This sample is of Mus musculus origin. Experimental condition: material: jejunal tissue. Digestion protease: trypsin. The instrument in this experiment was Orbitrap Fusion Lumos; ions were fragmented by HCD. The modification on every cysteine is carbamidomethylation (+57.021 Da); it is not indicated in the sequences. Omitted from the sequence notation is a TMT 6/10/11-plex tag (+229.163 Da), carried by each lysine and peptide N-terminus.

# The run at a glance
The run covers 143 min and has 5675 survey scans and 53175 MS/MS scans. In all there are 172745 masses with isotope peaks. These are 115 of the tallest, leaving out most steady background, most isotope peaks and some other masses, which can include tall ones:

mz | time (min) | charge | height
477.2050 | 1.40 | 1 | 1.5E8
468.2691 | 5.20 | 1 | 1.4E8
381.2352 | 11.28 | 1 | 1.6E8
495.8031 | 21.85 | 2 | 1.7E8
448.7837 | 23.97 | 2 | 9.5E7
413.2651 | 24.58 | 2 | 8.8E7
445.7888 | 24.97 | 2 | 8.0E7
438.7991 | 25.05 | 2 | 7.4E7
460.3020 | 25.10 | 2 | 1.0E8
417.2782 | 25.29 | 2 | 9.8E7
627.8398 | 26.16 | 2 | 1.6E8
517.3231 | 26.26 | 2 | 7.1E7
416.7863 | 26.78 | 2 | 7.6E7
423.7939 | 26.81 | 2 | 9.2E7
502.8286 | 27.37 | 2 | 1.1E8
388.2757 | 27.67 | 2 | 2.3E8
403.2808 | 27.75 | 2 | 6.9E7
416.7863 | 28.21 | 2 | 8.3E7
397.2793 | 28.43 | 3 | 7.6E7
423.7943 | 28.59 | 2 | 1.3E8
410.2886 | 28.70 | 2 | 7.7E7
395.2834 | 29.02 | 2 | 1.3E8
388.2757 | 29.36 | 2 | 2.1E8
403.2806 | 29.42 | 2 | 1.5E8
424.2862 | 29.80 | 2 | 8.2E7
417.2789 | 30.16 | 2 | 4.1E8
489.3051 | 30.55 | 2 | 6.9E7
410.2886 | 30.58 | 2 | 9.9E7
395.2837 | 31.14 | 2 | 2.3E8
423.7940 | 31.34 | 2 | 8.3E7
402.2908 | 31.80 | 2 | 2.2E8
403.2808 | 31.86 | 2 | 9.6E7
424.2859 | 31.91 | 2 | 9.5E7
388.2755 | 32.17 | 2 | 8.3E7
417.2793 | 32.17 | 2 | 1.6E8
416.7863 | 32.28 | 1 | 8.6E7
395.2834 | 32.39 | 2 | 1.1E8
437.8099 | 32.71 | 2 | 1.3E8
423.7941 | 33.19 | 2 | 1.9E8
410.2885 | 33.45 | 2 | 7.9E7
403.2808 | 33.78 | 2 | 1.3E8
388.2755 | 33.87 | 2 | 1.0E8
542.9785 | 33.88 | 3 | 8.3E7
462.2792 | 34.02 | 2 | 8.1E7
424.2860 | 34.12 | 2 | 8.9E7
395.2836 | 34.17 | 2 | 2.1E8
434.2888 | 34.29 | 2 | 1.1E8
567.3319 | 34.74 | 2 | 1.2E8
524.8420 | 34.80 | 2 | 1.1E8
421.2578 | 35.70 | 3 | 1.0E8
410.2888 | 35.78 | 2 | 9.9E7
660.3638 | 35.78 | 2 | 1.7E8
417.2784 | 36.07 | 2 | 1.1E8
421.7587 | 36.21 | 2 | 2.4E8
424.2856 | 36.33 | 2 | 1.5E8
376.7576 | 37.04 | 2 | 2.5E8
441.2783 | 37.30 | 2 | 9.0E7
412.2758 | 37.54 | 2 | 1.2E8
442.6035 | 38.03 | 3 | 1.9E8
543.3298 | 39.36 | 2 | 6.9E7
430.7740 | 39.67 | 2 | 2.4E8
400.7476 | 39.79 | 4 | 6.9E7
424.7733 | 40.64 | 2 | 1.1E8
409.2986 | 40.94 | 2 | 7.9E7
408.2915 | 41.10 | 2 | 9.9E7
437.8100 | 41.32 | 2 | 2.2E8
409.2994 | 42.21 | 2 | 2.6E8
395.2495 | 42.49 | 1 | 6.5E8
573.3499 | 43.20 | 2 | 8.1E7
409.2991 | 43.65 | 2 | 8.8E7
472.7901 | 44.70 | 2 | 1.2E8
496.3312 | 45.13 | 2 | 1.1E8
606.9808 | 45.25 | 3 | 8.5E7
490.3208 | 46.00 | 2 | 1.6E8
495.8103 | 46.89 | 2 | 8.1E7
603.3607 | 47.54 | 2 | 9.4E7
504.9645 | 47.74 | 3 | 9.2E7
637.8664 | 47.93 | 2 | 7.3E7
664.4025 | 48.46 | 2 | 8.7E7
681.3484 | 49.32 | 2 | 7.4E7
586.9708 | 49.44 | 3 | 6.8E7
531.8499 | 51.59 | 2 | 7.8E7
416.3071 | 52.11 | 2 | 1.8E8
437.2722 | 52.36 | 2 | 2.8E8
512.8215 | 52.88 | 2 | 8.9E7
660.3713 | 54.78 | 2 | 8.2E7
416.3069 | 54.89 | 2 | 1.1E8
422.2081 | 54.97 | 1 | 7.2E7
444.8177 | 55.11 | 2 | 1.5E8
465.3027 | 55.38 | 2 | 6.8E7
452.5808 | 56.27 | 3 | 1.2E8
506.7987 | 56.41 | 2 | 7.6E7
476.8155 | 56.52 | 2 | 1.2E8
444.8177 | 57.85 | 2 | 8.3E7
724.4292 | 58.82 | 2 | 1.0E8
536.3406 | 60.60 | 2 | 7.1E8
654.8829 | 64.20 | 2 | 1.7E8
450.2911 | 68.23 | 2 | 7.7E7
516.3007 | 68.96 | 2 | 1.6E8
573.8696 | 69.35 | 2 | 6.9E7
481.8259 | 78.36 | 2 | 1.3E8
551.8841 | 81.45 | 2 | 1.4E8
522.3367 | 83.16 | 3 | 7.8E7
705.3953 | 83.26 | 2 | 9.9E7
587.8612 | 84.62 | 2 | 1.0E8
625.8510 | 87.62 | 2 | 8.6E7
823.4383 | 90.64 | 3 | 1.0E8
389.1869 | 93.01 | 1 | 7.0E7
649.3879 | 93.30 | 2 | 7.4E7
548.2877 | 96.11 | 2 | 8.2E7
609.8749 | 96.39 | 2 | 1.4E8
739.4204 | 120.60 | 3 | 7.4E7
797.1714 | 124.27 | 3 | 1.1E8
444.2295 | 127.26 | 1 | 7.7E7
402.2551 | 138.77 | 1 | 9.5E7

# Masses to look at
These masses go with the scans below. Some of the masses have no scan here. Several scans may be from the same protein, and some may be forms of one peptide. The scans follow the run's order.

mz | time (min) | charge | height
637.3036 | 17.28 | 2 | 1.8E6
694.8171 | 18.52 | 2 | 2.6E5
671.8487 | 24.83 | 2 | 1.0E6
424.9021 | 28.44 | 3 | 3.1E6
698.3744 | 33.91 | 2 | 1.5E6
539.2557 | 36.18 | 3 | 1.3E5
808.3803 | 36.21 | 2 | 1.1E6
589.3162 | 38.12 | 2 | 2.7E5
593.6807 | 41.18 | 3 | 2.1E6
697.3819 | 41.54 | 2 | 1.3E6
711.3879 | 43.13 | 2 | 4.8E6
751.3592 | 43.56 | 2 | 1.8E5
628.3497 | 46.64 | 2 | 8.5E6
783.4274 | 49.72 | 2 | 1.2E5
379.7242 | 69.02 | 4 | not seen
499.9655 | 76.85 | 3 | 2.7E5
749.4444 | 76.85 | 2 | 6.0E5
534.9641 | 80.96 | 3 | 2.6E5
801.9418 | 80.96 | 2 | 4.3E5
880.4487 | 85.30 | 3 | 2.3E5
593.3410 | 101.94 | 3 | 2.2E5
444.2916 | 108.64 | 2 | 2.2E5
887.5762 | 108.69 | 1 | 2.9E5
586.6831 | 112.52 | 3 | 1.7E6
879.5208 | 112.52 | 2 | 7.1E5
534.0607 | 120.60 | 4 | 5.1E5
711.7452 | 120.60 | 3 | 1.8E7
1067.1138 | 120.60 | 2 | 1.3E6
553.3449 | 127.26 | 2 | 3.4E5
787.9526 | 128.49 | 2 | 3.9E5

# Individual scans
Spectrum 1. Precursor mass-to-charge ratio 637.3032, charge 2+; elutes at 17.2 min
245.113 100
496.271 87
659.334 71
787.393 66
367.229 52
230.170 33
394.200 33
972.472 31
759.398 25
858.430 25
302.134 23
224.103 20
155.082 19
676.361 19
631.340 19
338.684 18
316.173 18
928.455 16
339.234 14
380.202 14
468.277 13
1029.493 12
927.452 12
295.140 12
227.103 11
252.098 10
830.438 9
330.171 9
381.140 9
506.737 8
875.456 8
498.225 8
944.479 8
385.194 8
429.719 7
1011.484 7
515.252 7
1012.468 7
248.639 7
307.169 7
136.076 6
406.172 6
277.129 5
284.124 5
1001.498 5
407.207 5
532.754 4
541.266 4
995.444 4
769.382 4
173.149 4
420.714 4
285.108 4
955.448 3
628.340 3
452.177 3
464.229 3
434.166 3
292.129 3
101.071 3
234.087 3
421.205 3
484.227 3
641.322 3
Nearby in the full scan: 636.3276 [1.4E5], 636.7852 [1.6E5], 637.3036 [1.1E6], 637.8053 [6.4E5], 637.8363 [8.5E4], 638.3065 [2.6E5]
Fragment annotation:
* 245.113 = y(2) +PE
* 302.134 = y(3) +G
* 367.229 = b(1) +H
* 496.271 = b(2) +E
* 659.334 = b(3) +Y
* 787.393 = b(4) +Q
* 394.200 = b(4)++
* 858.430 = b(5) +A
* 429.719 = b(5)++
* 972.472 = b(6) +N
* 1029.493 = b(7) +G
* 515.252 = b(7)++
* 227.103 = y(2)-H2O
* 284.124 = y(3)-H2O
* 641.322 = b(3)-H2O
* 769.382 = b(4)-H2O
* 385.194 = b(4)-H2O++
* 420.714 = b(5)-H2O++
* 421.205 = b(5)-NH3++
* 955.448 = b(6)-NH3
* 1011.484 = b(7)-H2O
* 1012.468 = b(7)-NH3
* 506.737 = b(7)-NH3++
* 339.234 = a(1)
* 468.277 = a(2)
* 631.340 = a(3)
* 759.398 = a(4)
* 830.438 = a(5)
* 944.479 = a(6)
* 1001.498 = a(7)
* 155.082 = int. GP
* 292.129 = int. YQ
* 101.071 = imm(Q)
* 136.076 = imm(Y)
* 230.170 = whole tag
Best hit: HEYQANGPE
Match confidence: 99%
Close rivals: none close
Source protein: Destrin (Dstn, Q9R0P5)

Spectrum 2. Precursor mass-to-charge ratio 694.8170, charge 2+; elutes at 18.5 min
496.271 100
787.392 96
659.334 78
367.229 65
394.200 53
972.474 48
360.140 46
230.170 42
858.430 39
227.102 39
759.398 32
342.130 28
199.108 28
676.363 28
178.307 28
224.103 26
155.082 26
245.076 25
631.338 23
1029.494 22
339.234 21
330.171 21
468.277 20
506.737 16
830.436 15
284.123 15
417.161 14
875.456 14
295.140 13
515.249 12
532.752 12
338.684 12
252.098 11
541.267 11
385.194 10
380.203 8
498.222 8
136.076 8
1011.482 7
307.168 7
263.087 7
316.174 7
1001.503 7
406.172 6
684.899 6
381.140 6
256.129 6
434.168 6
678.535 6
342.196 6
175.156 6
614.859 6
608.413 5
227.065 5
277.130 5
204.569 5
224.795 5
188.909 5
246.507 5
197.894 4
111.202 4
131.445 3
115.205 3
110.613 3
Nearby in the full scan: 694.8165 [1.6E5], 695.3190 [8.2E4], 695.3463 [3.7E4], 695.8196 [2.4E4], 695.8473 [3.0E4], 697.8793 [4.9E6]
Against scan 1, this peptide measures about 115.03 Da heavier. The peaks in common include that scan's b(1), b(2), b(3), b(4), b(5), b(6), b(7) and b(7)++. Shifted by that mass: that scan's y(2) to 360.140 (y(3) here), y(3) to 417.161 (y(4) here).
Fragment annotation:
* 263.087 = y(2) +ED
* 360.140 = y(3) +P
* 417.161 = y(4) +G
* 367.229 = b(1) +H
* 496.271 = b(2) +E
* 659.334 = b(3) +Y
* 787.392 = b(4) +Q
* 858.430 = b(5) +A
* 972.474 = b(6) +N
* 1029.494 = b(7) +G
* 515.249 = b(7)++
* 245.076 = y(2)-H2O
* 342.130 = y(3)-H2O
* 1011.482 = b(7)-H2O
* 506.737 = b(7)-NH3++
* 339.234 = a(1)
* 468.277 = a(2)
* 631.338 = a(3)
* 759.398 = a(4)
* 830.436 = a(5)
* 1001.503 = a(7)
* 155.082 = int. GP
* 199.108 = int. PE-CO
* 227.102 = int. PE
* 284.123 = int. GPE
* 136.076 = imm(Y)
* 230.170 = whole tag
Best hit: HEYQANGPED
Match confidence: 99%
Close rivals: none close
Source protein: Destrin (Dstn, Q9R0P5)

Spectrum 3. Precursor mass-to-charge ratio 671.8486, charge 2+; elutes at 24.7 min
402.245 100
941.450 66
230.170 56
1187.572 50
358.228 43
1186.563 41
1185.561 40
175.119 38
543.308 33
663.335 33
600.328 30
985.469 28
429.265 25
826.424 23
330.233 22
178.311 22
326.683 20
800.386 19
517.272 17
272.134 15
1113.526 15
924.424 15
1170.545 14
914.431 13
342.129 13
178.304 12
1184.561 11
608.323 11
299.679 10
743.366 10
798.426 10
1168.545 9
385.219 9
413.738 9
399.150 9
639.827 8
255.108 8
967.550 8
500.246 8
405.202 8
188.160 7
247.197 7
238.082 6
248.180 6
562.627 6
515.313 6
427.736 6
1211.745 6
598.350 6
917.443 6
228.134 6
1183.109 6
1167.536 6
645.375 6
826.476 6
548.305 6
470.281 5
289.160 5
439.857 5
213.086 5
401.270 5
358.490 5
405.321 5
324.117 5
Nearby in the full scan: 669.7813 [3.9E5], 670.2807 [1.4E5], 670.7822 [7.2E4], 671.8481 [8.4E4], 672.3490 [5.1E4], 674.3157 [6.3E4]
Fragment annotation:
* 175.119 = y(1) +R
* 289.160 = y(2) +N
* 402.245 = y(3) +L
* 517.272 = y(4) +D
* 743.366 = y(6) +PE
* 800.386 = y(7) +G
* 914.431 = y(8) +N
* 985.469 = y(9) +A
* 358.228 = b(1) +Q
* 429.265 = b(2) +A
* 543.308 = b(3) +N
* 600.328 = b(4) +G
* 826.424 = b(6) +PE
* 941.450 = b(7) +D
* 272.134 = y(2)-NH3
* 385.219 = y(3)-NH3
* 500.246 = y(4)-NH3
* 924.424 = b(7)-NH3
* 330.233 = a(1)
* 401.270 = a(2)
* 515.313 = a(3)
* 798.426 = a(6)
* 663.335 = parent-NH3++
* 228.134 = int. LN
* 324.117 = int. PED-H2O
* 342.129 = int. PED
* 399.150 = int. GPED
* 230.170 = whole tag
Best hit: QANGPEDLNR
Match confidence: 99%
Close rivals: none close
Source protein: Destrin (Dstn, Q9R0P5)

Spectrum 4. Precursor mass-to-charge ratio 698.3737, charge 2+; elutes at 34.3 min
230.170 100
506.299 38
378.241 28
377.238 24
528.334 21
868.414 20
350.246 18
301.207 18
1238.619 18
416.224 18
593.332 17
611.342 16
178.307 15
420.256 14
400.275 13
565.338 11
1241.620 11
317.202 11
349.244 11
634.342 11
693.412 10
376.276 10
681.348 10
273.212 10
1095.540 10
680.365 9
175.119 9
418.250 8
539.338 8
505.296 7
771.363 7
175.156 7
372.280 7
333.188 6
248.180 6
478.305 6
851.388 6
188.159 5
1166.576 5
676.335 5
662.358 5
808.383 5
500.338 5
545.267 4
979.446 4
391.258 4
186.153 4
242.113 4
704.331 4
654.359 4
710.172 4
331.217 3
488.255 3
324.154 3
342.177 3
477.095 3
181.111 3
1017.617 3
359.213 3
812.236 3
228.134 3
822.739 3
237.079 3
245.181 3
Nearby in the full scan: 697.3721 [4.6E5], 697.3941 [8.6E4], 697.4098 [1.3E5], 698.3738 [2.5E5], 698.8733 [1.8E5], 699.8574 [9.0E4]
Fragment annotation:
* 175.119 = y(1) +R
* 416.224 = y(4) +GPS
* 545.267 = y(5) +E
* 771.363 = y(7) +PE
* 868.414 = y(8) +P
* 1095.540 = y(10) +VQ
* 301.207 = b(1) +A
* 400.275 = b(2) +V
* 528.334 = b(3) +Q
* 342.177 = y(3)-NH3
* 851.388 = y(8)-NH3
* 979.446 = y(9)-NH3
* 273.212 = a(1)
* 372.280 = a(2)
* 500.338 = a(3)
* 242.113 = int. GPS
* 324.154 = int. PPE
* 230.170 = whole tag
Best hit: AVQPPEEGPSR
Match confidence: 99%
Close rivals: none close
Source protein: Eukaryotic translation initiation factor 4B (Eif4b, Q8BGD9)

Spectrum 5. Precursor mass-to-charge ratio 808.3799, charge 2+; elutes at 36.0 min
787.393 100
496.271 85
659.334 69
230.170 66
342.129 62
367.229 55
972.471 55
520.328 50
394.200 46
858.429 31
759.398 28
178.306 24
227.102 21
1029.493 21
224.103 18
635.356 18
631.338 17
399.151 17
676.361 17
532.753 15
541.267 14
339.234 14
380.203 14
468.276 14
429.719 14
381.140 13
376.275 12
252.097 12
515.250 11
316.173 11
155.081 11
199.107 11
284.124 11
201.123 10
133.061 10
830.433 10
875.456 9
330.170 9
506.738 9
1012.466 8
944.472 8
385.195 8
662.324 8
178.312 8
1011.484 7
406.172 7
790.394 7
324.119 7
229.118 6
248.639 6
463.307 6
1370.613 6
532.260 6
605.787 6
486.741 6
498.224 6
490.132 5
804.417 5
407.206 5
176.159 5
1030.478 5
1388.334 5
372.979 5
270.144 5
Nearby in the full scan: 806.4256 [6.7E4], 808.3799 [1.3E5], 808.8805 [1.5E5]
Against scan 2, this peptide measures about 227.13 Da heavier. Recurring here: scan 2's b(1), b(2), b(3), b(4), b(5), b(6), b(7) and b(7)++.
Fragment annotation:
* 133.061 = y(1) +N
* 367.229 = b(1) +H
* 496.271 = b(2) +E
* 659.334 = b(3) +Y
* 787.393 = b(4) +Q
* 858.429 = b(5) +A
* 972.471 = b(6) +N
* 486.741 = b(6)++
* 1029.493 = b(7) +G
* 515.250 = b(7)++
* 1370.613 = b(10) +PED
* 229.118 = y(2)-NH3
* 1011.484 = b(7)-H2O
* 1012.466 = b(7)-NH3
* 506.738 = b(7)-NH3++
* 339.234 = a(1)
* 468.276 = a(2)
* 631.338 = a(3)
* 759.398 = a(4)
* 830.433 = a(5)
* 944.472 = a(6)
* 155.081 = int. GP
* 199.107 = int. PE-CO
* 227.102 = int. PE
* 284.124 = int. GPE
* 324.119 = int. PED-H2O
* 342.129 = int. PED
* 399.151 = int. GPED
* 230.170 = whole tag
Best hit: HEYQANGPEDLN
Match confidence: 99%
Close rivals: none close
Source protein: Destrin (Dstn, Q9R0P5)

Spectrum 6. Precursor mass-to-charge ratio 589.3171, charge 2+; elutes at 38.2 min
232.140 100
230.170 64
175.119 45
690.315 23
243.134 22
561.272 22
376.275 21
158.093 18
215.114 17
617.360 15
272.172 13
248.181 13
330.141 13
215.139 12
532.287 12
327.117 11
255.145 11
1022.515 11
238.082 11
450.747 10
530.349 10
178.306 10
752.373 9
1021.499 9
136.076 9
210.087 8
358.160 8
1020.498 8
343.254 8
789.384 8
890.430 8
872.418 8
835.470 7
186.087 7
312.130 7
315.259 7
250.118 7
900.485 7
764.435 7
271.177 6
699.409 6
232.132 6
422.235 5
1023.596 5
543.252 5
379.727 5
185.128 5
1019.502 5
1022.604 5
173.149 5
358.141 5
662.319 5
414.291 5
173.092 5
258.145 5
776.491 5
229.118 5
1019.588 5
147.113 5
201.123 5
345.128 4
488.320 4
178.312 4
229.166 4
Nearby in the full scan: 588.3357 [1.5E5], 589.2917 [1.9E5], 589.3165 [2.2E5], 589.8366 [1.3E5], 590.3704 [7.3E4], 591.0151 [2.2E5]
Fragment annotation:
* 175.119 = y(1) +R
* 488.320 = y(4) +VTL
* 617.360 = y(5) +E
* 561.272 = b(3) +SED
* 690.315 = b(4) +E
* 789.384 = b(5) +V
* 890.430 = b(6) +T
* 158.093 = y(1)-NH3
* 271.177 = y(2)-NH3
* 872.418 = b(6)-H2O
* 662.319 = a(4)
* 230.170 = whole tag
Best hit: SEDEVTLR
Match confidence: 98%
Close rivals: none close
Source protein: H-2 class I histocompatibility antigen, D-37 alpha chain (H2-T23, P06339)

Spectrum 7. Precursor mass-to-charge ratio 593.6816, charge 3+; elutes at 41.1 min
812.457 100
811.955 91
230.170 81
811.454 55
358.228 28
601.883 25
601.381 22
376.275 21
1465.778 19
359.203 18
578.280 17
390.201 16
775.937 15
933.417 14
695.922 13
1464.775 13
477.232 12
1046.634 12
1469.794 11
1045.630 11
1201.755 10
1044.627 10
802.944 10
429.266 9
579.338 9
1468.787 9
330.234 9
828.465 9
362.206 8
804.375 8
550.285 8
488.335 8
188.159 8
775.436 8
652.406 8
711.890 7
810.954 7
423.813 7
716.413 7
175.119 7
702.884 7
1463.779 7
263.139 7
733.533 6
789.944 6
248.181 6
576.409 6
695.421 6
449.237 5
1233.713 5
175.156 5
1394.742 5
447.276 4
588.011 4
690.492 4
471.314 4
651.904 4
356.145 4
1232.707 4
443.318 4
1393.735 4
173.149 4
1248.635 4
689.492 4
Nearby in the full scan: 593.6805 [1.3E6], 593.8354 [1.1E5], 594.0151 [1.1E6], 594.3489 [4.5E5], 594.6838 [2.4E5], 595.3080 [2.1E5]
Fragment annotation:
* 376.275 = y(1) +K
* 733.533 = y(2) +K
* 423.813 = y(3)++ +I
* 488.335 = y(4)++ +E
* 1201.755 = y(6) +PE
* 601.381 = y(6)++
* 651.904 = y(7)++ +T
* 695.421 = y(8)++ +S
* 390.201 = b(1) +C
* 477.232 = b(2) +S
* 578.280 = b(3) +T
* 804.375 = b(5) +PE
* 933.417 = b(6) +E
* 362.206 = a(1)
* 449.237 = a(2)
* 550.285 = a(3)
* 356.145 = int. PEE
* 230.170 = whole tag
* 601.883 = y(6)++ iso1
Best hit: CSTPEEIKK
Match confidence: 99%
Close rivals: none close
Source protein: Destrin (Dstn, Q9R0P5)

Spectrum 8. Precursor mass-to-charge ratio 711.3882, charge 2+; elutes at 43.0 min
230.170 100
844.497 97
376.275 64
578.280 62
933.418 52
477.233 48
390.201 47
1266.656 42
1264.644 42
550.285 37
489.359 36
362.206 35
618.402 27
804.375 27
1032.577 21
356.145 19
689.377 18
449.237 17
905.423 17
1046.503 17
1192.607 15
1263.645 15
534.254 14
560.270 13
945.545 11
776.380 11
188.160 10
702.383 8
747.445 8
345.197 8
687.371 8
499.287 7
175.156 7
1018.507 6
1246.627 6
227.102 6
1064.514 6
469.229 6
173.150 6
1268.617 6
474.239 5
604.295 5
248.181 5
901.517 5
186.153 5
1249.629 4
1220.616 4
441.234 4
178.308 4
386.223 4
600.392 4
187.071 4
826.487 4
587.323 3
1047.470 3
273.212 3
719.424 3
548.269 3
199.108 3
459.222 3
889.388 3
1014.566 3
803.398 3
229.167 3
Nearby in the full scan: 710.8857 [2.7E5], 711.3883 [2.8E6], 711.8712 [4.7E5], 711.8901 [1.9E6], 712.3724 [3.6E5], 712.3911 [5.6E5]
Against scan 7, this peptide measures about 357.26 Da lighter. Recurring here: that scan's b(1), b(2), b(3), b(5), b(6) and y(1). Shifted by that mass: that scan's y(6) to 844.497 (y(5) here).
Fragment annotation:
* 376.275 = y(1) +K
* 489.359 = y(2) +I
* 618.402 = y(3) +E
* 747.445 = y(4) +E
* 844.497 = y(5) +P
* 945.545 = y(6) +T
* 1032.577 = y(7) +S
* 390.201 = b(1) +C
* 477.233 = b(2) +S
* 578.280 = b(3) +T
* 804.375 = b(5) +PE
* 933.418 = b(6) +E
* 1046.503 = b(7) +I
* 600.392 = y(3)-H2O
* 826.487 = y(5)-H2O
* 1014.566 = y(7)-H2O
* 459.222 = b(2)-H2O
* 560.270 = b(3)-H2O
* 362.206 = a(1)
* 449.237 = a(2)
* 550.285 = a(3)
* 776.380 = a(5)
* 905.423 = a(6)
* 1018.507 = a(7)
* 702.383 = parent-H2O++
* 199.108 = int. TP
* 227.102 = int. PE
* 356.145 = int. PEE
* 469.229 = int. PEEI
* 230.170 = whole tag
Best hit: CSTPEEIK
Match confidence: 99%
Close rivals: none close
Source protein: Destrin (Dstn, Q9R0P5)

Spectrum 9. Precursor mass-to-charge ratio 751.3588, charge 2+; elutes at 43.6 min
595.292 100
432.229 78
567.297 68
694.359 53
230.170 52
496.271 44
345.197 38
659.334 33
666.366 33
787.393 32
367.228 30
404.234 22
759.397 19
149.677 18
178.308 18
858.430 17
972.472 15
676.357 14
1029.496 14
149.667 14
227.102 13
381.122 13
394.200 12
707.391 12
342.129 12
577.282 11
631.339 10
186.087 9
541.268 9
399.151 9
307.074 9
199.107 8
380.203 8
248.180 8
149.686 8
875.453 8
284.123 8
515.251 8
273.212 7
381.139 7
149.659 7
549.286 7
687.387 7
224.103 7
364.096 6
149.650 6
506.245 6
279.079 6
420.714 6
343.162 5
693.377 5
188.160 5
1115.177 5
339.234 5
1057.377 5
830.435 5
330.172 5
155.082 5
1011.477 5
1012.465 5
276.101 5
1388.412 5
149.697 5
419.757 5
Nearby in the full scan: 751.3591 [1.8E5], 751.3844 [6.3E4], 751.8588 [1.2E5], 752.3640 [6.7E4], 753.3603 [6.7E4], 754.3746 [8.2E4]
Compared with scan 2, this peptide measures about 113.08 Da heavier. Shared peaks include scan 2's b(1), b(2), b(3), b(4), b(5), b(6), b(7) and b(7)++.
Fragment annotation:
* 367.228 = b(1) +H
* 496.271 = b(2) +E
* 659.334 = b(3) +Y
* 787.393 = b(4) +Q
* 858.430 = b(5) +A
* 972.472 = b(6) +N
* 1029.496 = b(7) +G
* 515.251 = b(7)++
* 420.714 = b(5)-H2O++
* 1011.477 = b(7)-H2O
* 1012.465 = b(7)-NH3
* 506.245 = b(7)-H2O++
* 339.234 = a(1)
* 631.339 = a(3)
* 759.397 = a(4)
* 830.435 = a(5)
* 284.123 = int. GPE
* 342.129 = int. PED
* 399.151 = int. GPED
* 230.170 = whole tag
Best hit: HEYQANGPEDL
Match confidence: 99%
Close rivals: none close
Source protein: Destrin (Dstn, Q9R0P5)

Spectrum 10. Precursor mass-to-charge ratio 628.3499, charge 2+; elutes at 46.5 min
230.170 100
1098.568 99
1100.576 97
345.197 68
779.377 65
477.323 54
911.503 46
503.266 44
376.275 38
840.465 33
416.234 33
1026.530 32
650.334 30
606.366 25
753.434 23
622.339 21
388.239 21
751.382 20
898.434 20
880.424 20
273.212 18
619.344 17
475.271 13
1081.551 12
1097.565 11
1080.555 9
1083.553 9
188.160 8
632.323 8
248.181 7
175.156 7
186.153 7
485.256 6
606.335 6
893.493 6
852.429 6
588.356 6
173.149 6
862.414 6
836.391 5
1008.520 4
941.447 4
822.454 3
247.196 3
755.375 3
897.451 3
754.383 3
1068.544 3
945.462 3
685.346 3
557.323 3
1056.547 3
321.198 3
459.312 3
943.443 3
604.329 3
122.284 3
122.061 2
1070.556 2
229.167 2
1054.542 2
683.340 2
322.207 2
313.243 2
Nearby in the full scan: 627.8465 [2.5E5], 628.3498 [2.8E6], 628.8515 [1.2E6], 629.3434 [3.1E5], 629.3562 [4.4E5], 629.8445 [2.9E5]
Fragment annotation:
* 376.275 = y(1) +K
* 477.323 = y(2) +T
* 606.366 = y(3) +E
* 753.434 = y(4) +F
* 840.465 = y(5) +S
* 911.503 = y(6) +A
* 345.197 = b(1) +D
* 416.234 = b(2) +A
* 503.266 = b(3) +S
* 650.334 = b(4) +F
* 779.377 = b(5) +E
* 880.424 = b(6) +T
* 459.312 = y(2)-H2O
* 588.356 = y(3)-H2O
* 822.454 = y(5)-H2O
* 893.493 = y(6)-H2O
* 485.256 = b(3)-H2O
* 632.323 = b(4)-H2O
* 862.414 = b(6)-H2O
* 388.239 = a(2)
* 475.271 = a(3)
* 622.339 = a(4)
* 751.382 = a(5)
* 852.429 = a(6)
* 619.344 = parent-H2O++
* 230.170 = whole tag
Best hit: DASFETK
Match confidence: 99%
Close rivals: none close
Source protein: Destrin (Dstn, Q9R0P5)

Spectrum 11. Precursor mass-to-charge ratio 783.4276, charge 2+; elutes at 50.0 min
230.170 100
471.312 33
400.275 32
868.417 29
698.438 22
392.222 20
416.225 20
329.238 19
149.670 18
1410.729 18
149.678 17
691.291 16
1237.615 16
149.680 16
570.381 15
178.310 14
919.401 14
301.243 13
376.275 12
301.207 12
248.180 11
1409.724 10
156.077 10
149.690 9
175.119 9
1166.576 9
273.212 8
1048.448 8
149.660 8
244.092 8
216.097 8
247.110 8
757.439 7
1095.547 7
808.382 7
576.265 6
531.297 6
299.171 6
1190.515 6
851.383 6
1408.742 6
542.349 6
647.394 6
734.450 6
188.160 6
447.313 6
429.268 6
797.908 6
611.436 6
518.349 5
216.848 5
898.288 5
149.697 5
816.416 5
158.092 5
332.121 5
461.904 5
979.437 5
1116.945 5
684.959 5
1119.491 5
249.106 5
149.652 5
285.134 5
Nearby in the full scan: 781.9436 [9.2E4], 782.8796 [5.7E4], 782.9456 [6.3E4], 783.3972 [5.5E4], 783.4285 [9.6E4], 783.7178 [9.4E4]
Against scan 4, this peptide measures about 170.11 Da heavier. The peaks in common include scan 4's y(1), y(4), y(8) and y(10). Moved by the same mass: scan 4's b(1) to 471.312 (b(3) here), b(2) to 570.381 (b(4) here), b(3) to 698.438 (b(5) here).
Fragment annotation:
* 175.119 = y(1) +R
* 416.225 = y(4) +GPS
* 868.417 = y(8)
* 1095.547 = y(10) +VQ
* 1166.576 = y(11) +A
* 1237.615 = y(12) +A
* 329.238 = b(1) +V
* 400.275 = b(2) +A
* 471.312 = b(3) +A
* 570.381 = b(4) +V
* 698.438 = b(5) +Q
* 158.092 = y(1)-NH3
* 851.383 = y(8)-NH3
* 301.243 = a(1)
* 299.171 = int. AVQ
* 230.170 = whole tag
Best hit: VAAVQPPEEGPSR
Match confidence: 99%
Close rivals: none close
Source protein: Eukaryotic translation initiation factor 4B (Eif4b, Q8BGD9)

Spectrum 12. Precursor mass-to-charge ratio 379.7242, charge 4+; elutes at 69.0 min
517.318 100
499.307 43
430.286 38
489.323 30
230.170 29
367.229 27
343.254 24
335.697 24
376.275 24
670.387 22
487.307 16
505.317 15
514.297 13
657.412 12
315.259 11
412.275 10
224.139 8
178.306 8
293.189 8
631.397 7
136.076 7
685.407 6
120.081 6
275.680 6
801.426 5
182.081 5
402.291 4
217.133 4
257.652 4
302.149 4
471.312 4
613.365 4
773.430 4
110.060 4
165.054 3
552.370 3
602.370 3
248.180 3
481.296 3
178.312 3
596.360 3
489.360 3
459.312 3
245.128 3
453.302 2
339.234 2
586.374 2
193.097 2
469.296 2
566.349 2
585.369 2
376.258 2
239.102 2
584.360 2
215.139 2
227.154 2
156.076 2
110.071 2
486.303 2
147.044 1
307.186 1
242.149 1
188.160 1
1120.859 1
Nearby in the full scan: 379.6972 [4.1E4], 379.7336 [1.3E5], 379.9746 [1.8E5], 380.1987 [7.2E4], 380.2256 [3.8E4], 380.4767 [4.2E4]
Fragment annotation:
* 376.275 = y(1) +K
* 505.317 = y(2) +E
* 602.370 = y(3) +P
* 367.229 = b(1) +H
* 514.297 = b(2) +F
* 257.652 = b(2)++
* 613.365 = b(3) +V
* 307.186 = b(3)++
* 670.387 = b(4) +G
* 335.697 = b(4)++
* 801.426 = b(5) +M
* 487.307 = y(2)-H2O
* 584.360 = y(3)-H2O
* 339.234 = a(1)
* 486.303 = a(2)
* 585.369 = a(3)
* 773.430 = a(5)
* 110.071 = imm(H)
* 120.081 = imm(F)
* 230.170 = whole tag
Best hit: HFVGMLPEK
Match confidence: 99%
Close rivals: none close
Source protein: Destrin (Dstn, Q9R0P5)

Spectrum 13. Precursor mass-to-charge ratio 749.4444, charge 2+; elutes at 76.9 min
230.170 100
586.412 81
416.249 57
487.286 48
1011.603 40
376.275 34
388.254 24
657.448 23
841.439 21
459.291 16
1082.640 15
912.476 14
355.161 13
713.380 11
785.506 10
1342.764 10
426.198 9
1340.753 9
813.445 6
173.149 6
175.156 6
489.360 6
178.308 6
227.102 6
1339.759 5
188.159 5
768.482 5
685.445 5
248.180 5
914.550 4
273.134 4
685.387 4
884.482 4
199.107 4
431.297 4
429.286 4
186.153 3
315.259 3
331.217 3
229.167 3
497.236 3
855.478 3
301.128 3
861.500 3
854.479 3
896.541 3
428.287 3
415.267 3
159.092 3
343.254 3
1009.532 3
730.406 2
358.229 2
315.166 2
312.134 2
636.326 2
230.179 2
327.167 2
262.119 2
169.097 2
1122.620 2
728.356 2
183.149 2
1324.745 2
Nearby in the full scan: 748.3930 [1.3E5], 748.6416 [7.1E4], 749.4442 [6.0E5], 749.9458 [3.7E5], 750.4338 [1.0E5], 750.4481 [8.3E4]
Fragment annotation:
* 376.275 = y(1) +K
* 489.360 = y(2) +L
* 586.412 = y(3) +P
* 657.448 = y(4) +A
* 785.506 = y(5) +Q
* 914.550 = y(6) +E
* 1011.603 = y(7) +P
* 1082.640 = y(8) +A
* 416.249 = b(1) +W
* 487.286 = b(2) +A
* 713.380 = b(4) +PE
* 841.439 = b(5) +Q
* 912.476 = b(6) +A
* 1009.532 = b(7) +P
* 1122.620 = b(8) +L
* 768.482 = y(5)-NH3
* 896.541 = y(6)-H2O
* 388.254 = a(1)
* 459.291 = a(2)
* 685.387 = a(4)
* 813.445 = a(5)
* 884.482 = a(6)
* 169.097 = int. AP
* 199.107 = int. PE-CO
* 227.102 = int. PE
* 355.161 = int. PEQ
* 426.198 = int. APEQ
* 159.092 = imm(W)
* 230.170 = whole tag
Best hit: WAPEQAPLK
Match confidence: 99%
Close rivals: none close
Source protein: Destrin (Dstn, Q9R0P5)

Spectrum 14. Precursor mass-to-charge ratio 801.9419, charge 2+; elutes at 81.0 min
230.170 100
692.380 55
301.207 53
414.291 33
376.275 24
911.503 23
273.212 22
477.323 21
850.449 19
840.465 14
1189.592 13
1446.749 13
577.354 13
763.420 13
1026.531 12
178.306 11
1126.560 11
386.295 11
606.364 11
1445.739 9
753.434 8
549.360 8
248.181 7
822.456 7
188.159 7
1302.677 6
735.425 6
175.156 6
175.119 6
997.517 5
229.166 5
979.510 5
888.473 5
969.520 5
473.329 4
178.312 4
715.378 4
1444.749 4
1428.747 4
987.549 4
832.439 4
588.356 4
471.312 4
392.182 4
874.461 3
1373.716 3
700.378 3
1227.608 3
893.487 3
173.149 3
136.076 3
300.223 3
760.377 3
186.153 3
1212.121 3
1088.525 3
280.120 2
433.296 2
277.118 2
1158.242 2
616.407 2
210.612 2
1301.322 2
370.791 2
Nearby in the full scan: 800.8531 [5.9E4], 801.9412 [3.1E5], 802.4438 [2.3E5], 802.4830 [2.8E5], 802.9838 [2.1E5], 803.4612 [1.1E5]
Compared with scan 10, the neutral mass is about 347.18 Da heavier. The peaks in common include scan 10's y(1), y(2), y(3), y(4), y(5) and y(6). Shifted by that mass: that scan's b(1) to 692.380 (b(4) here), b(2) to 763.420 (b(5) here), b(3) to 850.449 (b(6) here), b(4) to 997.517 (b(7) here), b(5) to 1126.560 (b(8) here).
Fragment annotation:
* 376.275 = y(1) +K
* 477.323 = y(2) +T
* 606.364 = y(3) +E
* 753.434 = y(4) +F
* 840.465 = y(5) +S
* 911.503 = y(6) +A
* 1026.531 = y(7) +D
* 1189.592 = y(8) +Y
* 1302.677 = y(9) +L
* 301.207 = b(1) +A
* 414.291 = b(2) +L
* 577.354 = b(3) +Y
* 692.380 = b(4) +D
* 763.420 = b(5) +A
* 850.449 = b(6) +S
* 997.517 = b(7) +F
* 1126.560 = b(8) +E
* 1227.608 = b(9) +T
* 588.356 = y(3)-H2O
* 735.425 = y(4)-H2O
* 822.456 = y(5)-H2O
* 893.487 = y(6)-H2O
* 832.439 = b(6)-H2O
* 979.510 = b(7)-H2O
* 273.212 = a(1)
* 386.295 = a(2)
* 549.360 = a(3)
* 969.520 = a(7)
* 277.118 = int. FE
* 392.182 = int. LYD
* 136.076 = imm(Y)
* 230.170 = whole tag
Best hit: ALYDASFETK
Match confidence: 99%
Close rivals: none close
Source protein: Destrin (Dstn, Q9R0P5)

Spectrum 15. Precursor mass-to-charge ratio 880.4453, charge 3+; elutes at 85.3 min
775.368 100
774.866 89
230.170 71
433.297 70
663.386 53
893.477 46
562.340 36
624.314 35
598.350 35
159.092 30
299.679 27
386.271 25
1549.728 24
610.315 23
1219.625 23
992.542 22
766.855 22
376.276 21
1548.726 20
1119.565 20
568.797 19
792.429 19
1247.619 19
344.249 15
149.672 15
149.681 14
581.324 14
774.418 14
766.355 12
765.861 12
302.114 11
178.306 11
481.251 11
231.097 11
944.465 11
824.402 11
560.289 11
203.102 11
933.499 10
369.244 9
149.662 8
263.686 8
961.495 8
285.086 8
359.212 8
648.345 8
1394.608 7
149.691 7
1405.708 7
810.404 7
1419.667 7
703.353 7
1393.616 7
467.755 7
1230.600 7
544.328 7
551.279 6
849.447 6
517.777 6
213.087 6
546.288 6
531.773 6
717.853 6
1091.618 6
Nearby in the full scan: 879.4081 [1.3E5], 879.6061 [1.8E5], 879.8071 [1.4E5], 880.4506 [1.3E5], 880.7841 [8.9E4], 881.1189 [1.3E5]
Fragment annotation:
* 376.276 = y(1) +K
* 433.297 = y(2) +G
* 562.340 = y(3) +E
* 663.386 = y(4) +T
* 792.429 = y(5) +E
* 893.477 = y(6) +T
* 992.542 = y(7) +V
* 1091.618 = y(8) +V
* 386.271 = b(1) +R
* 598.350 = b(3) +PD
* 299.679 = b(3)++
* 961.495 = b(6) +FSE
* 481.251 = b(6)++
* 531.773 = b(7)++ +T
* 1119.565 = b(8) +G
* 560.289 = b(8)++
* 1247.619 = b(9) +Q
* 624.314 = b(9)++
* 1548.726 = b(11) +WD
* 774.866 = b(11)++
* 824.402 = b(12)++ +V
* 544.328 = y(3)-H2O
* 774.418 = y(5)-H2O
* 581.324 = b(3)-NH3
* 944.465 = b(6)-NH3
* 551.279 = b(8)-H2O++
* 1230.600 = b(9)-NH3
* 765.861 = b(11)-H2O++
* 766.355 = b(11)-NH3++
* 933.499 = a(6)
* 1219.625 = a(9)
* 203.102 = int. ET-CO
* 213.087 = int. PD
* 231.097 = int. ET
* 302.114 = int. WD
* 159.092 = imm(W)
* 230.170 = whole tag
* 766.855 = b(11)-NH3++ iso1
* 775.368 = b(11)++ iso1
* 1549.728 = b(11) iso1
Best hit: RPDFSETGQWDVVTETEGK
Match confidence: 99%
Close rivals: none close
Source protein: Dimethylaniline monooxygenase [N-oxide-forming] 4 (Fmo4, Q8VHG0)

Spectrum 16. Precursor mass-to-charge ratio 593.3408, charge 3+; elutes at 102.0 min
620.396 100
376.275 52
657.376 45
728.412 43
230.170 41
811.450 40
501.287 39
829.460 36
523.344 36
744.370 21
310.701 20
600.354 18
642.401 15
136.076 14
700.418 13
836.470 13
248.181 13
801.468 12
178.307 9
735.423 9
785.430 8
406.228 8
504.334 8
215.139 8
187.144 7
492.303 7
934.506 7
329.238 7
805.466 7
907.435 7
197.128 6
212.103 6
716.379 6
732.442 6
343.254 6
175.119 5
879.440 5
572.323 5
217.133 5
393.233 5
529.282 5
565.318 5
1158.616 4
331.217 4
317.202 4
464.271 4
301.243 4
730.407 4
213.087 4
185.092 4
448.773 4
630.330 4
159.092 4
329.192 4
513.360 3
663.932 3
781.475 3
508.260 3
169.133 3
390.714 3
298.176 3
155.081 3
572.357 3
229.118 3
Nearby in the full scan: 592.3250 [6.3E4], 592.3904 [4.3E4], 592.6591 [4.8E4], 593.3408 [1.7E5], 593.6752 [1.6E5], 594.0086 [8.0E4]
Fragment annotation:
* 376.275 = y(1) +K
* 523.344 = y(2) +F
* 620.396 = y(3) +P
* 310.701 = y(3)++
* 735.423 = y(4) +D
* 836.470 = y(5) +T
* 329.238 = b(1) +V
* 501.287 = b(3) +GD
* 600.354 = b(4) +V
* 657.376 = b(5) +G
* 728.412 = b(6) +A
* 829.460 = b(7) +T
* 1158.616 = b(10) +ITD
* 811.450 = b(7)-H2O
* 301.243 = a(1)
* 572.357 = a(4)
* 700.418 = a(6)
* 801.468 = a(7)
* 185.092 = int. DP-CO
* 187.144 = int. TI-CO
* 197.128 = int. TI-H2O
* 213.087 = int. DP
* 215.139 = int. TI
* 230.170 = whole tag
Best hit: VGDVGATITDPFK
Match confidence: 99%
Close rivals: none close
Source protein: Destrin (Dstn, Q9R0P5)

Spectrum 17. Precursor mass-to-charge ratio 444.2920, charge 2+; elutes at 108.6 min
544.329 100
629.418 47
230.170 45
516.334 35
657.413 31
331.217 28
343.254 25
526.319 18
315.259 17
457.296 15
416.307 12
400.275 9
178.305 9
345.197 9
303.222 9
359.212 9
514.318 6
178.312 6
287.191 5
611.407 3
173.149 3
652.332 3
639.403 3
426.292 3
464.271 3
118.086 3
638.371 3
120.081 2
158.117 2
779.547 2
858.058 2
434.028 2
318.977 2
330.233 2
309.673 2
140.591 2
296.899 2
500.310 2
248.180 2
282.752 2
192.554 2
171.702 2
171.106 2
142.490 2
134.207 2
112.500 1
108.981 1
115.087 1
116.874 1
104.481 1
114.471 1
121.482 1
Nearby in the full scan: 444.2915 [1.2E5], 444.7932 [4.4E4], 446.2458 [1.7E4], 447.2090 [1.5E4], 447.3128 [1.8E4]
Fragment annotation:
* 118.086 = y(1) +V
* 343.254 = b(1) +L
* 400.275 = b(2) +G
* 457.296 = b(3) +G
* 544.329 = b(4) +S
* 657.413 = b(5) +L
* 526.319 = b(4)-H2O
* 639.403 = b(5)-H2O
* 315.259 = a(1)
* 516.334 = a(4)
* 629.418 = a(5)
* 230.170 = whole tag
Best hit: LGGSLIV
Match confidence: 98%
Close rivals: none close
Source protein: Destrin (Dstn, Q9R0P5)

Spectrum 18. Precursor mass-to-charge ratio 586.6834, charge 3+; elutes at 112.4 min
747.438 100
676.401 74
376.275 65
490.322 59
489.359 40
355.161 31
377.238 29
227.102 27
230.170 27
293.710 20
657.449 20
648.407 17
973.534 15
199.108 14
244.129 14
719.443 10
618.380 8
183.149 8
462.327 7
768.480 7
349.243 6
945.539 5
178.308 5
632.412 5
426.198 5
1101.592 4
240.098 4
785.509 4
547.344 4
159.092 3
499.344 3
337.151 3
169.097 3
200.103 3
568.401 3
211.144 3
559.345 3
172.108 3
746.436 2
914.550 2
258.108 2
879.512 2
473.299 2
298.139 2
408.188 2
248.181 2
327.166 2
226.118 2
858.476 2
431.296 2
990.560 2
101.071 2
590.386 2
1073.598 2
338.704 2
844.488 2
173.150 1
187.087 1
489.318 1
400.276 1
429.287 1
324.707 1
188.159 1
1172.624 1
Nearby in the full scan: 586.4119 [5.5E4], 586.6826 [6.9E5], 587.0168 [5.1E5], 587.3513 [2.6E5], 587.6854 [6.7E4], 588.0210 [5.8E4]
Against scan 13, this peptide measures about 260.15 Da heavier. Shared peaks include scan 13's y(1), y(2), y(4), y(5) and y(6). Moved by the same mass: that scan's b(1) to 676.401 (b(3) here), b(2) to 747.438 (b(4) here), b(4) to 973.534 (b(6) here), b(5) to 1101.592 (b(7) here), b(6) to 1172.624 (b(8) here).
Fragment annotation:
* 376.275 = y(1) +K
* 489.359 = y(2) +L
* 293.710 = y(3)++ +P
* 657.449 = y(4) +A
* 785.509 = y(5) +Q
* 914.550 = y(6) +E
* 377.238 = b(1) +F
* 490.322 = b(2) +L
* 676.401 = b(3) +W
* 747.438 = b(4) +A
* 844.488 = b(5) +P
* 973.534 = b(6) +E
* 1101.592 = b(7) +Q
* 1172.624 = b(8) +A
* 568.401 = y(3)-H2O
* 768.480 = y(5)-NH3
* 349.243 = a(1)
* 462.327 = a(2)
* 648.407 = a(3)
* 719.443 = a(4)
* 945.539 = a(6)
* 1073.598 = a(7)
* 169.097 = int. AP
* 172.108 = int. QA-CO
* 183.149 = int. PL-CO
* 199.108 = int. PE-CO
* 200.103 = int. QA
* 211.144 = int. PL
* 227.102 = int. PE
* 240.098 = int. EQ-H2O
* 258.108 = int. EQ
* 298.139 = int. APE
* 337.151 = int. PEQ-H2O
* 355.161 = int. PEQ
* 426.198 = int. APEQ
* 101.071 = imm(Q)
* 159.092 = imm(W)
* 230.170 = whole tag
Best hit: FLWAPEQAPLK
Match confidence: 99%
Close rivals: none close
Source protein: Destrin (Dstn, Q9R0P5)

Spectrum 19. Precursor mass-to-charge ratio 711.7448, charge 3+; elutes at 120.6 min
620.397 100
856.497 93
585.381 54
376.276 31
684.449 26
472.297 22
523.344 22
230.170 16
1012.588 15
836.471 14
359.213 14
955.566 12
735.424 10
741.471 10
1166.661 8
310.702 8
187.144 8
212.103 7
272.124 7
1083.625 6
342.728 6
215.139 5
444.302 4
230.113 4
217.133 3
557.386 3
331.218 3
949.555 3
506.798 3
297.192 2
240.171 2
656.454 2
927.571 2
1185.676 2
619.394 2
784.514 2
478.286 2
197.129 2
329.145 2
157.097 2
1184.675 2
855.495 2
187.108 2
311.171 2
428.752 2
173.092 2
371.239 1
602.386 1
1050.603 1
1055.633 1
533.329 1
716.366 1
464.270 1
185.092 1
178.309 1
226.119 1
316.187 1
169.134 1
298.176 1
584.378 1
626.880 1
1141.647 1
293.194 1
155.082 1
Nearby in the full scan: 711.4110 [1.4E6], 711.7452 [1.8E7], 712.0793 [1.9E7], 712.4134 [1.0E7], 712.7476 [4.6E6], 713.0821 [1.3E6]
Compared with scan 16, this peptide measures about 355.21 Da heavier. Shared peaks include scan 16's y(1), y(2), y(3), y(3)++, y(4) and y(5). Shifted by that mass: scan 16's b(1) to 684.449 (b(4) here), b(3) to 856.497 (b(6) here), b(4) to 955.566 (b(7) here), b(5) to 1012.588 (b(8) here), b(6) to 1083.625 (b(9) here).
Fragment annotation:
* 376.276 = y(1) +K
* 523.344 = y(2) +F
* 620.397 = y(3) +P
* 310.702 = y(3)++
* 735.424 = y(4) +D
* 836.471 = y(5) +T
* 949.555 = y(6) +I
* 1050.603 = y(7) +T
* 359.213 = b(1) +E
* 472.297 = b(2) +I
* 585.381 = b(3) +L
* 684.449 = b(4) +V
* 741.471 = b(5) +G
* 856.497 = b(6) +D
* 955.566 = b(7) +V
* 1012.588 = b(8) +G
* 1083.625 = b(9) +A
* 1184.675 = b(10) +T
* 602.386 = y(3)-H2O
* 1166.661 = b(10)-H2O
* 331.218 = a(1)
* 444.302 = a(2)
* 557.386 = a(3)
* 656.454 = a(4)
* 927.571 = a(7)
* 1055.633 = a(9)
* 155.082 = int. AT-H2O
* 157.097 = int. VG
* 173.092 = int. AT
* 187.144 = int. TI-CO
* 197.129 = int. TI-H2O
* 212.103 = int. GAT-H2O
* 215.139 = int. TI
* 230.113 = int. GAT
* 272.124 = int. VGD
* 298.176 = int. TIT-H2O
* 316.187 = int. TIT
* 329.145 = int. GDVG
* 230.170 = whole tag
* 1185.676 = b(10) iso1
Best hit: EILVGDVGATITDPFK
Match confidence: 99%
Close rivals: none close
Source protein: Destrin (Dstn, Q9R0P5)

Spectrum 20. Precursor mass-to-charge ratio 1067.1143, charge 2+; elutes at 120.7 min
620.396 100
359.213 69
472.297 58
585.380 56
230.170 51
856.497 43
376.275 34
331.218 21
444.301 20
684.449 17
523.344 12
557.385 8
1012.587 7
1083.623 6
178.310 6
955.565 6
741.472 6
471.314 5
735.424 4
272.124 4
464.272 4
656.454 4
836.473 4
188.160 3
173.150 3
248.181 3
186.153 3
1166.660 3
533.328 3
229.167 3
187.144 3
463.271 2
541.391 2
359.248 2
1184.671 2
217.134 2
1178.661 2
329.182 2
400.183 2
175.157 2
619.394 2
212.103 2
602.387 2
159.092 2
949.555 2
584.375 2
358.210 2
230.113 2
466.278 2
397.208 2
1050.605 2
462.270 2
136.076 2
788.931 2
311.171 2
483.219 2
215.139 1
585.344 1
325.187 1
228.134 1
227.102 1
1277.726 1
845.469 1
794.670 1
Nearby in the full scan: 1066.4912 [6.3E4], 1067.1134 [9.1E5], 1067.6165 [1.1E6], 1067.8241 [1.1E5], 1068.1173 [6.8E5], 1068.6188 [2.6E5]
Same neutral mass as scan 19, in a different charge state and at about the same time. Recurring here: that scan's b(10), y(1), y(2), y(3), y(4), y(5), y(6) and y(7).
Fragment annotation:
* 376.275 = y(1) +K
* 523.344 = y(2) +F
* 620.396 = y(3) +P
* 735.424 = y(4) +D
* 836.473 = y(5) +T
* 949.555 = y(6) +I
* 1050.605 = y(7) +T
* 1178.661 = y(9) +GA
* 1277.726 = y(10) +V
* 359.213 = b(1) +E
* 472.297 = b(2) +I
* 585.380 = b(3) +L
* 684.449 = b(4) +V
* 741.472 = b(5) +G
* 856.497 = b(6) +D
* 955.565 = b(7) +V
* 1012.587 = b(8) +G
* 1083.623 = b(9) +A
* 1184.671 = b(10) +T
* 359.248 = y(1)-NH3
* 602.387 = y(3)-H2O
* 1166.660 = b(10)-H2O
* 331.218 = a(1)
* 444.301 = a(2)
* 557.385 = a(3)
* 656.454 = a(4)
* 187.144 = int. TI-CO
* 212.103 = int. GAT-H2O
* 215.139 = int. TI
* 228.134 = int. VGA
* 230.113 = int. GAT
* 272.124 = int. VGD
* 329.182 = int. VGAT
* 230.170 = whole tag
Best hit: EILVGDVGATITDPFK
Match confidence: 99%
Close rivals: none close
Source protein: Destrin (Dstn, Q9R0P5)

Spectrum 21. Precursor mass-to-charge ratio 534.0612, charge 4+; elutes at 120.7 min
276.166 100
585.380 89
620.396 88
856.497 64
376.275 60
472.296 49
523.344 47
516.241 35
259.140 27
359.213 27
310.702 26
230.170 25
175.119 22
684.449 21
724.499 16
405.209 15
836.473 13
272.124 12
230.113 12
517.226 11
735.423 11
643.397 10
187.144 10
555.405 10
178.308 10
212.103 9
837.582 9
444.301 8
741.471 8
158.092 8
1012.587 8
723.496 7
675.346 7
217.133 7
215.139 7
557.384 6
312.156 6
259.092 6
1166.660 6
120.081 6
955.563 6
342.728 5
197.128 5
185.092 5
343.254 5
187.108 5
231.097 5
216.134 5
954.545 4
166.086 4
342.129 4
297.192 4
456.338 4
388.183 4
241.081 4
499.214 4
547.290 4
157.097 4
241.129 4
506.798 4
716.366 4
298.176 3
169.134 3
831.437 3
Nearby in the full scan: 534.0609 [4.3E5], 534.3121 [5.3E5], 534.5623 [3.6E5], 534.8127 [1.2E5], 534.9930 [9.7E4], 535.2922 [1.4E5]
Same neutral mass as scan 20, in a different charge state and at about the same time. The peaks in common include that scan's b(6), b(7), b(8), y(1), y(2), y(3), y(4) and y(5).
Fragment annotation:
* 376.275 = y(1) +K
* 523.344 = y(2) +F
* 620.396 = y(3) +P
* 310.702 = y(3)++
* 735.423 = y(4) +D
* 836.473 = y(5) +T
* 359.213 = b(1) +E
* 472.296 = b(2) +I
* 585.380 = b(3) +L
* 684.449 = b(4) +V
* 741.471 = b(5) +G
* 856.497 = b(6) +D
* 955.563 = b(7) +V
* 1012.587 = b(8) +G
* 1166.660 = b(10)-H2O
* 444.301 = a(2)
* 557.384 = a(3)
* 157.097 = int. VG
* 187.144 = int. TI-CO
* 197.128 = int. TI-H2O
* 212.103 = int. GAT-H2O
* 215.139 = int. TI
* 230.113 = int. GAT
* 272.124 = int. VGD
* 120.081 = imm(F)
* 230.170 = whole tag
Best hit: EILVGDVGATITDPFK
Match confidence: 99%
Close rivals: none close
Source protein: Destrin (Dstn, Q9R0P5)

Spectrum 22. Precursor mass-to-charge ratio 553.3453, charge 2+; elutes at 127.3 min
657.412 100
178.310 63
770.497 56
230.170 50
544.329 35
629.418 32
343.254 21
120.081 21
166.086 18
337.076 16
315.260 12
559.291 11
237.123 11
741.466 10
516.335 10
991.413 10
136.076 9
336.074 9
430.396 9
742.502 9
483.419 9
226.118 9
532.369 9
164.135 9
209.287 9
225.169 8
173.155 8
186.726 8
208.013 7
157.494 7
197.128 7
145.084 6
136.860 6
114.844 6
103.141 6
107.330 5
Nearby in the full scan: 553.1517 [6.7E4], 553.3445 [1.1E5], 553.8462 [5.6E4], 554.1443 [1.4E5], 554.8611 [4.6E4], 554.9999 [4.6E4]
Relative to scan 17, the neutral mass is about 218.11 Da heavier. The peaks in common include that scan's b(1), b(4) and b(5).
Fragment annotation:
* 166.086 = y(1) +F
* 237.123 = y(2) +A
* 343.254 = b(1) +L
* 544.329 = b(4) +GGS
* 657.412 = b(5) +L
* 770.497 = b(6) +I
* 315.260 = a(1)
* 516.335 = a(4)
* 629.418 = a(5)
* 742.502 = a(6)
* 120.081 = imm(F)
* 230.170 = whole tag
Best hit: LGGSLIVAF
Match confidence: 99%
Close rivals: none close
Source protein: Destrin (Dstn, Q9R0P5)

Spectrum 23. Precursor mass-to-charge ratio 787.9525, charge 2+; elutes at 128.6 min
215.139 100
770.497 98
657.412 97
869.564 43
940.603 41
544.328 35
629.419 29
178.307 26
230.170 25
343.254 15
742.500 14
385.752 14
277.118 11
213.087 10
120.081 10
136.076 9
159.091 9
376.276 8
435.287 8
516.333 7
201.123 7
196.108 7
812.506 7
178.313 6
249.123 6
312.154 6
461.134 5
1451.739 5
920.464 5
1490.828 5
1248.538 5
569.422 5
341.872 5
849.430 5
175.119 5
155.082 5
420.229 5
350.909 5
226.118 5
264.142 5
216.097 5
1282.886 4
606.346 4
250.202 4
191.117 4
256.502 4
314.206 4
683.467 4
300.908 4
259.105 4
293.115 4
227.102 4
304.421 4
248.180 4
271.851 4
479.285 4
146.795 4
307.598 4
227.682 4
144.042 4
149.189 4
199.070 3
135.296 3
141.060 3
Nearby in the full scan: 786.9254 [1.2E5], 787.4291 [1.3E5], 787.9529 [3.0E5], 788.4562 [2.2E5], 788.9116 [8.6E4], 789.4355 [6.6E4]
Relative to scan 22, this peptide measures about 469.21 Da heavier. The peaks in common include that scan's b(1), b(4), b(5) and b(6).
Fragment annotation:
* 215.139 = y(2) +PV
* 343.254 = b(1) +L
* 544.328 = b(4) +GGS
* 657.412 = b(5) +L
* 770.497 = b(6) +I
* 869.564 = b(7) +V
* 940.603 = b(8) +A
* 516.333 = a(4)
* 629.419 = a(5)
* 742.500 = a(6)
* 201.123 = int. SL
* 249.123 = int. FE-CO
* 259.105 = int. FE-H2O
* 277.118 = int. FE
* 314.206 = int. SLI
* 120.081 = imm(F)
* 230.170 = whole tag
Best hit: LGGSLIVAFEGSPV
Match confidence: 99%
Close rivals: none close
Source protein: Destrin (Dstn, Q9R0P5)

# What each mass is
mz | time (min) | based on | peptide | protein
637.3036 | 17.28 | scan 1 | HEYQANGPE | Dstn
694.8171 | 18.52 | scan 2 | HEYQANGPED | Dstn
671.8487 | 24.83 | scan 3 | QANGPEDLNR | Dstn
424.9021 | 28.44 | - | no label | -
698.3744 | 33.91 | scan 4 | AVQPPEEGPSR | Eif4b
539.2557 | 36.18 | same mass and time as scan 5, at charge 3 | HEYQANGPEDLN | Dstn
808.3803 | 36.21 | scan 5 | HEYQANGPEDLN | Dstn
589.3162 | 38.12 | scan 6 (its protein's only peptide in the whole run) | SEDEVTLR | H2-T23 (rests on one peptide)
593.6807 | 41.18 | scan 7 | CSTPEEIKK | Dstn
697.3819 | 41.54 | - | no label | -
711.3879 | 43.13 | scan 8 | CSTPEEIK | Dstn
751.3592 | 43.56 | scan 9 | HEYQANGPEDL | Dstn
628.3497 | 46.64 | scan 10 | DASFETK | Dstn
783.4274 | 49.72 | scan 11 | VAAVQPPEEGPSR | Eif4b
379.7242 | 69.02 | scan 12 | HFVGMLPEK | Dstn
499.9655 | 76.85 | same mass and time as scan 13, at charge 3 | WAPEQAPLK | Dstn
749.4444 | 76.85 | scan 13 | WAPEQAPLK | Dstn
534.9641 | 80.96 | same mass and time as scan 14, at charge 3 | ALYDASFETK | Dstn
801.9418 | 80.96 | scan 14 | ALYDASFETK | Dstn
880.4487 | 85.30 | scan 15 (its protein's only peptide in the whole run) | RPDFSETGQWDVVTETEGK | Fmo4 (rests on one peptide)
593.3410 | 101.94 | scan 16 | VGDVGATITDPFK | Dstn
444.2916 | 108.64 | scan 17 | LGGSLIV | Dstn
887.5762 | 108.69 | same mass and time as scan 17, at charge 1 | LGGSLIV | Dstn
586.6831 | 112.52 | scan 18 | FLWAPEQAPLK | Dstn
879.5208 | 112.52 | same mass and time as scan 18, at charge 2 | FLWAPEQAPLK | Dstn
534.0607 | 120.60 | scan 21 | EILVGDVGATITDPFK | Dstn
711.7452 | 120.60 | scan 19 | EILVGDVGATITDPFK | Dstn
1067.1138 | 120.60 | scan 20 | EILVGDVGATITDPFK | Dstn
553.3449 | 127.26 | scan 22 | LGGSLIVAF | Dstn
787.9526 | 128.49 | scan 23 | LGGSLIVAFEGSPV | Dstn

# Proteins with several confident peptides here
- Scans 1, 2, 3, 5, 7, 8, 9, 10, 12, 13, 14, 16, 17, 18, 19, 20, 21, 22 and 23: 17 peptides of Destrin (Dstn, Q9R0P5). These scans cover residues 23-31, 54-78, 83-92, 102-112, 133-145 and 152-165 of its 165 residues.
- Scans 4 and 11: 2 peptides of Eukaryotic translation initiation factor 4B (Eif4b, Q8BGD9). These scans cover residues 512-524 of its 611 residues.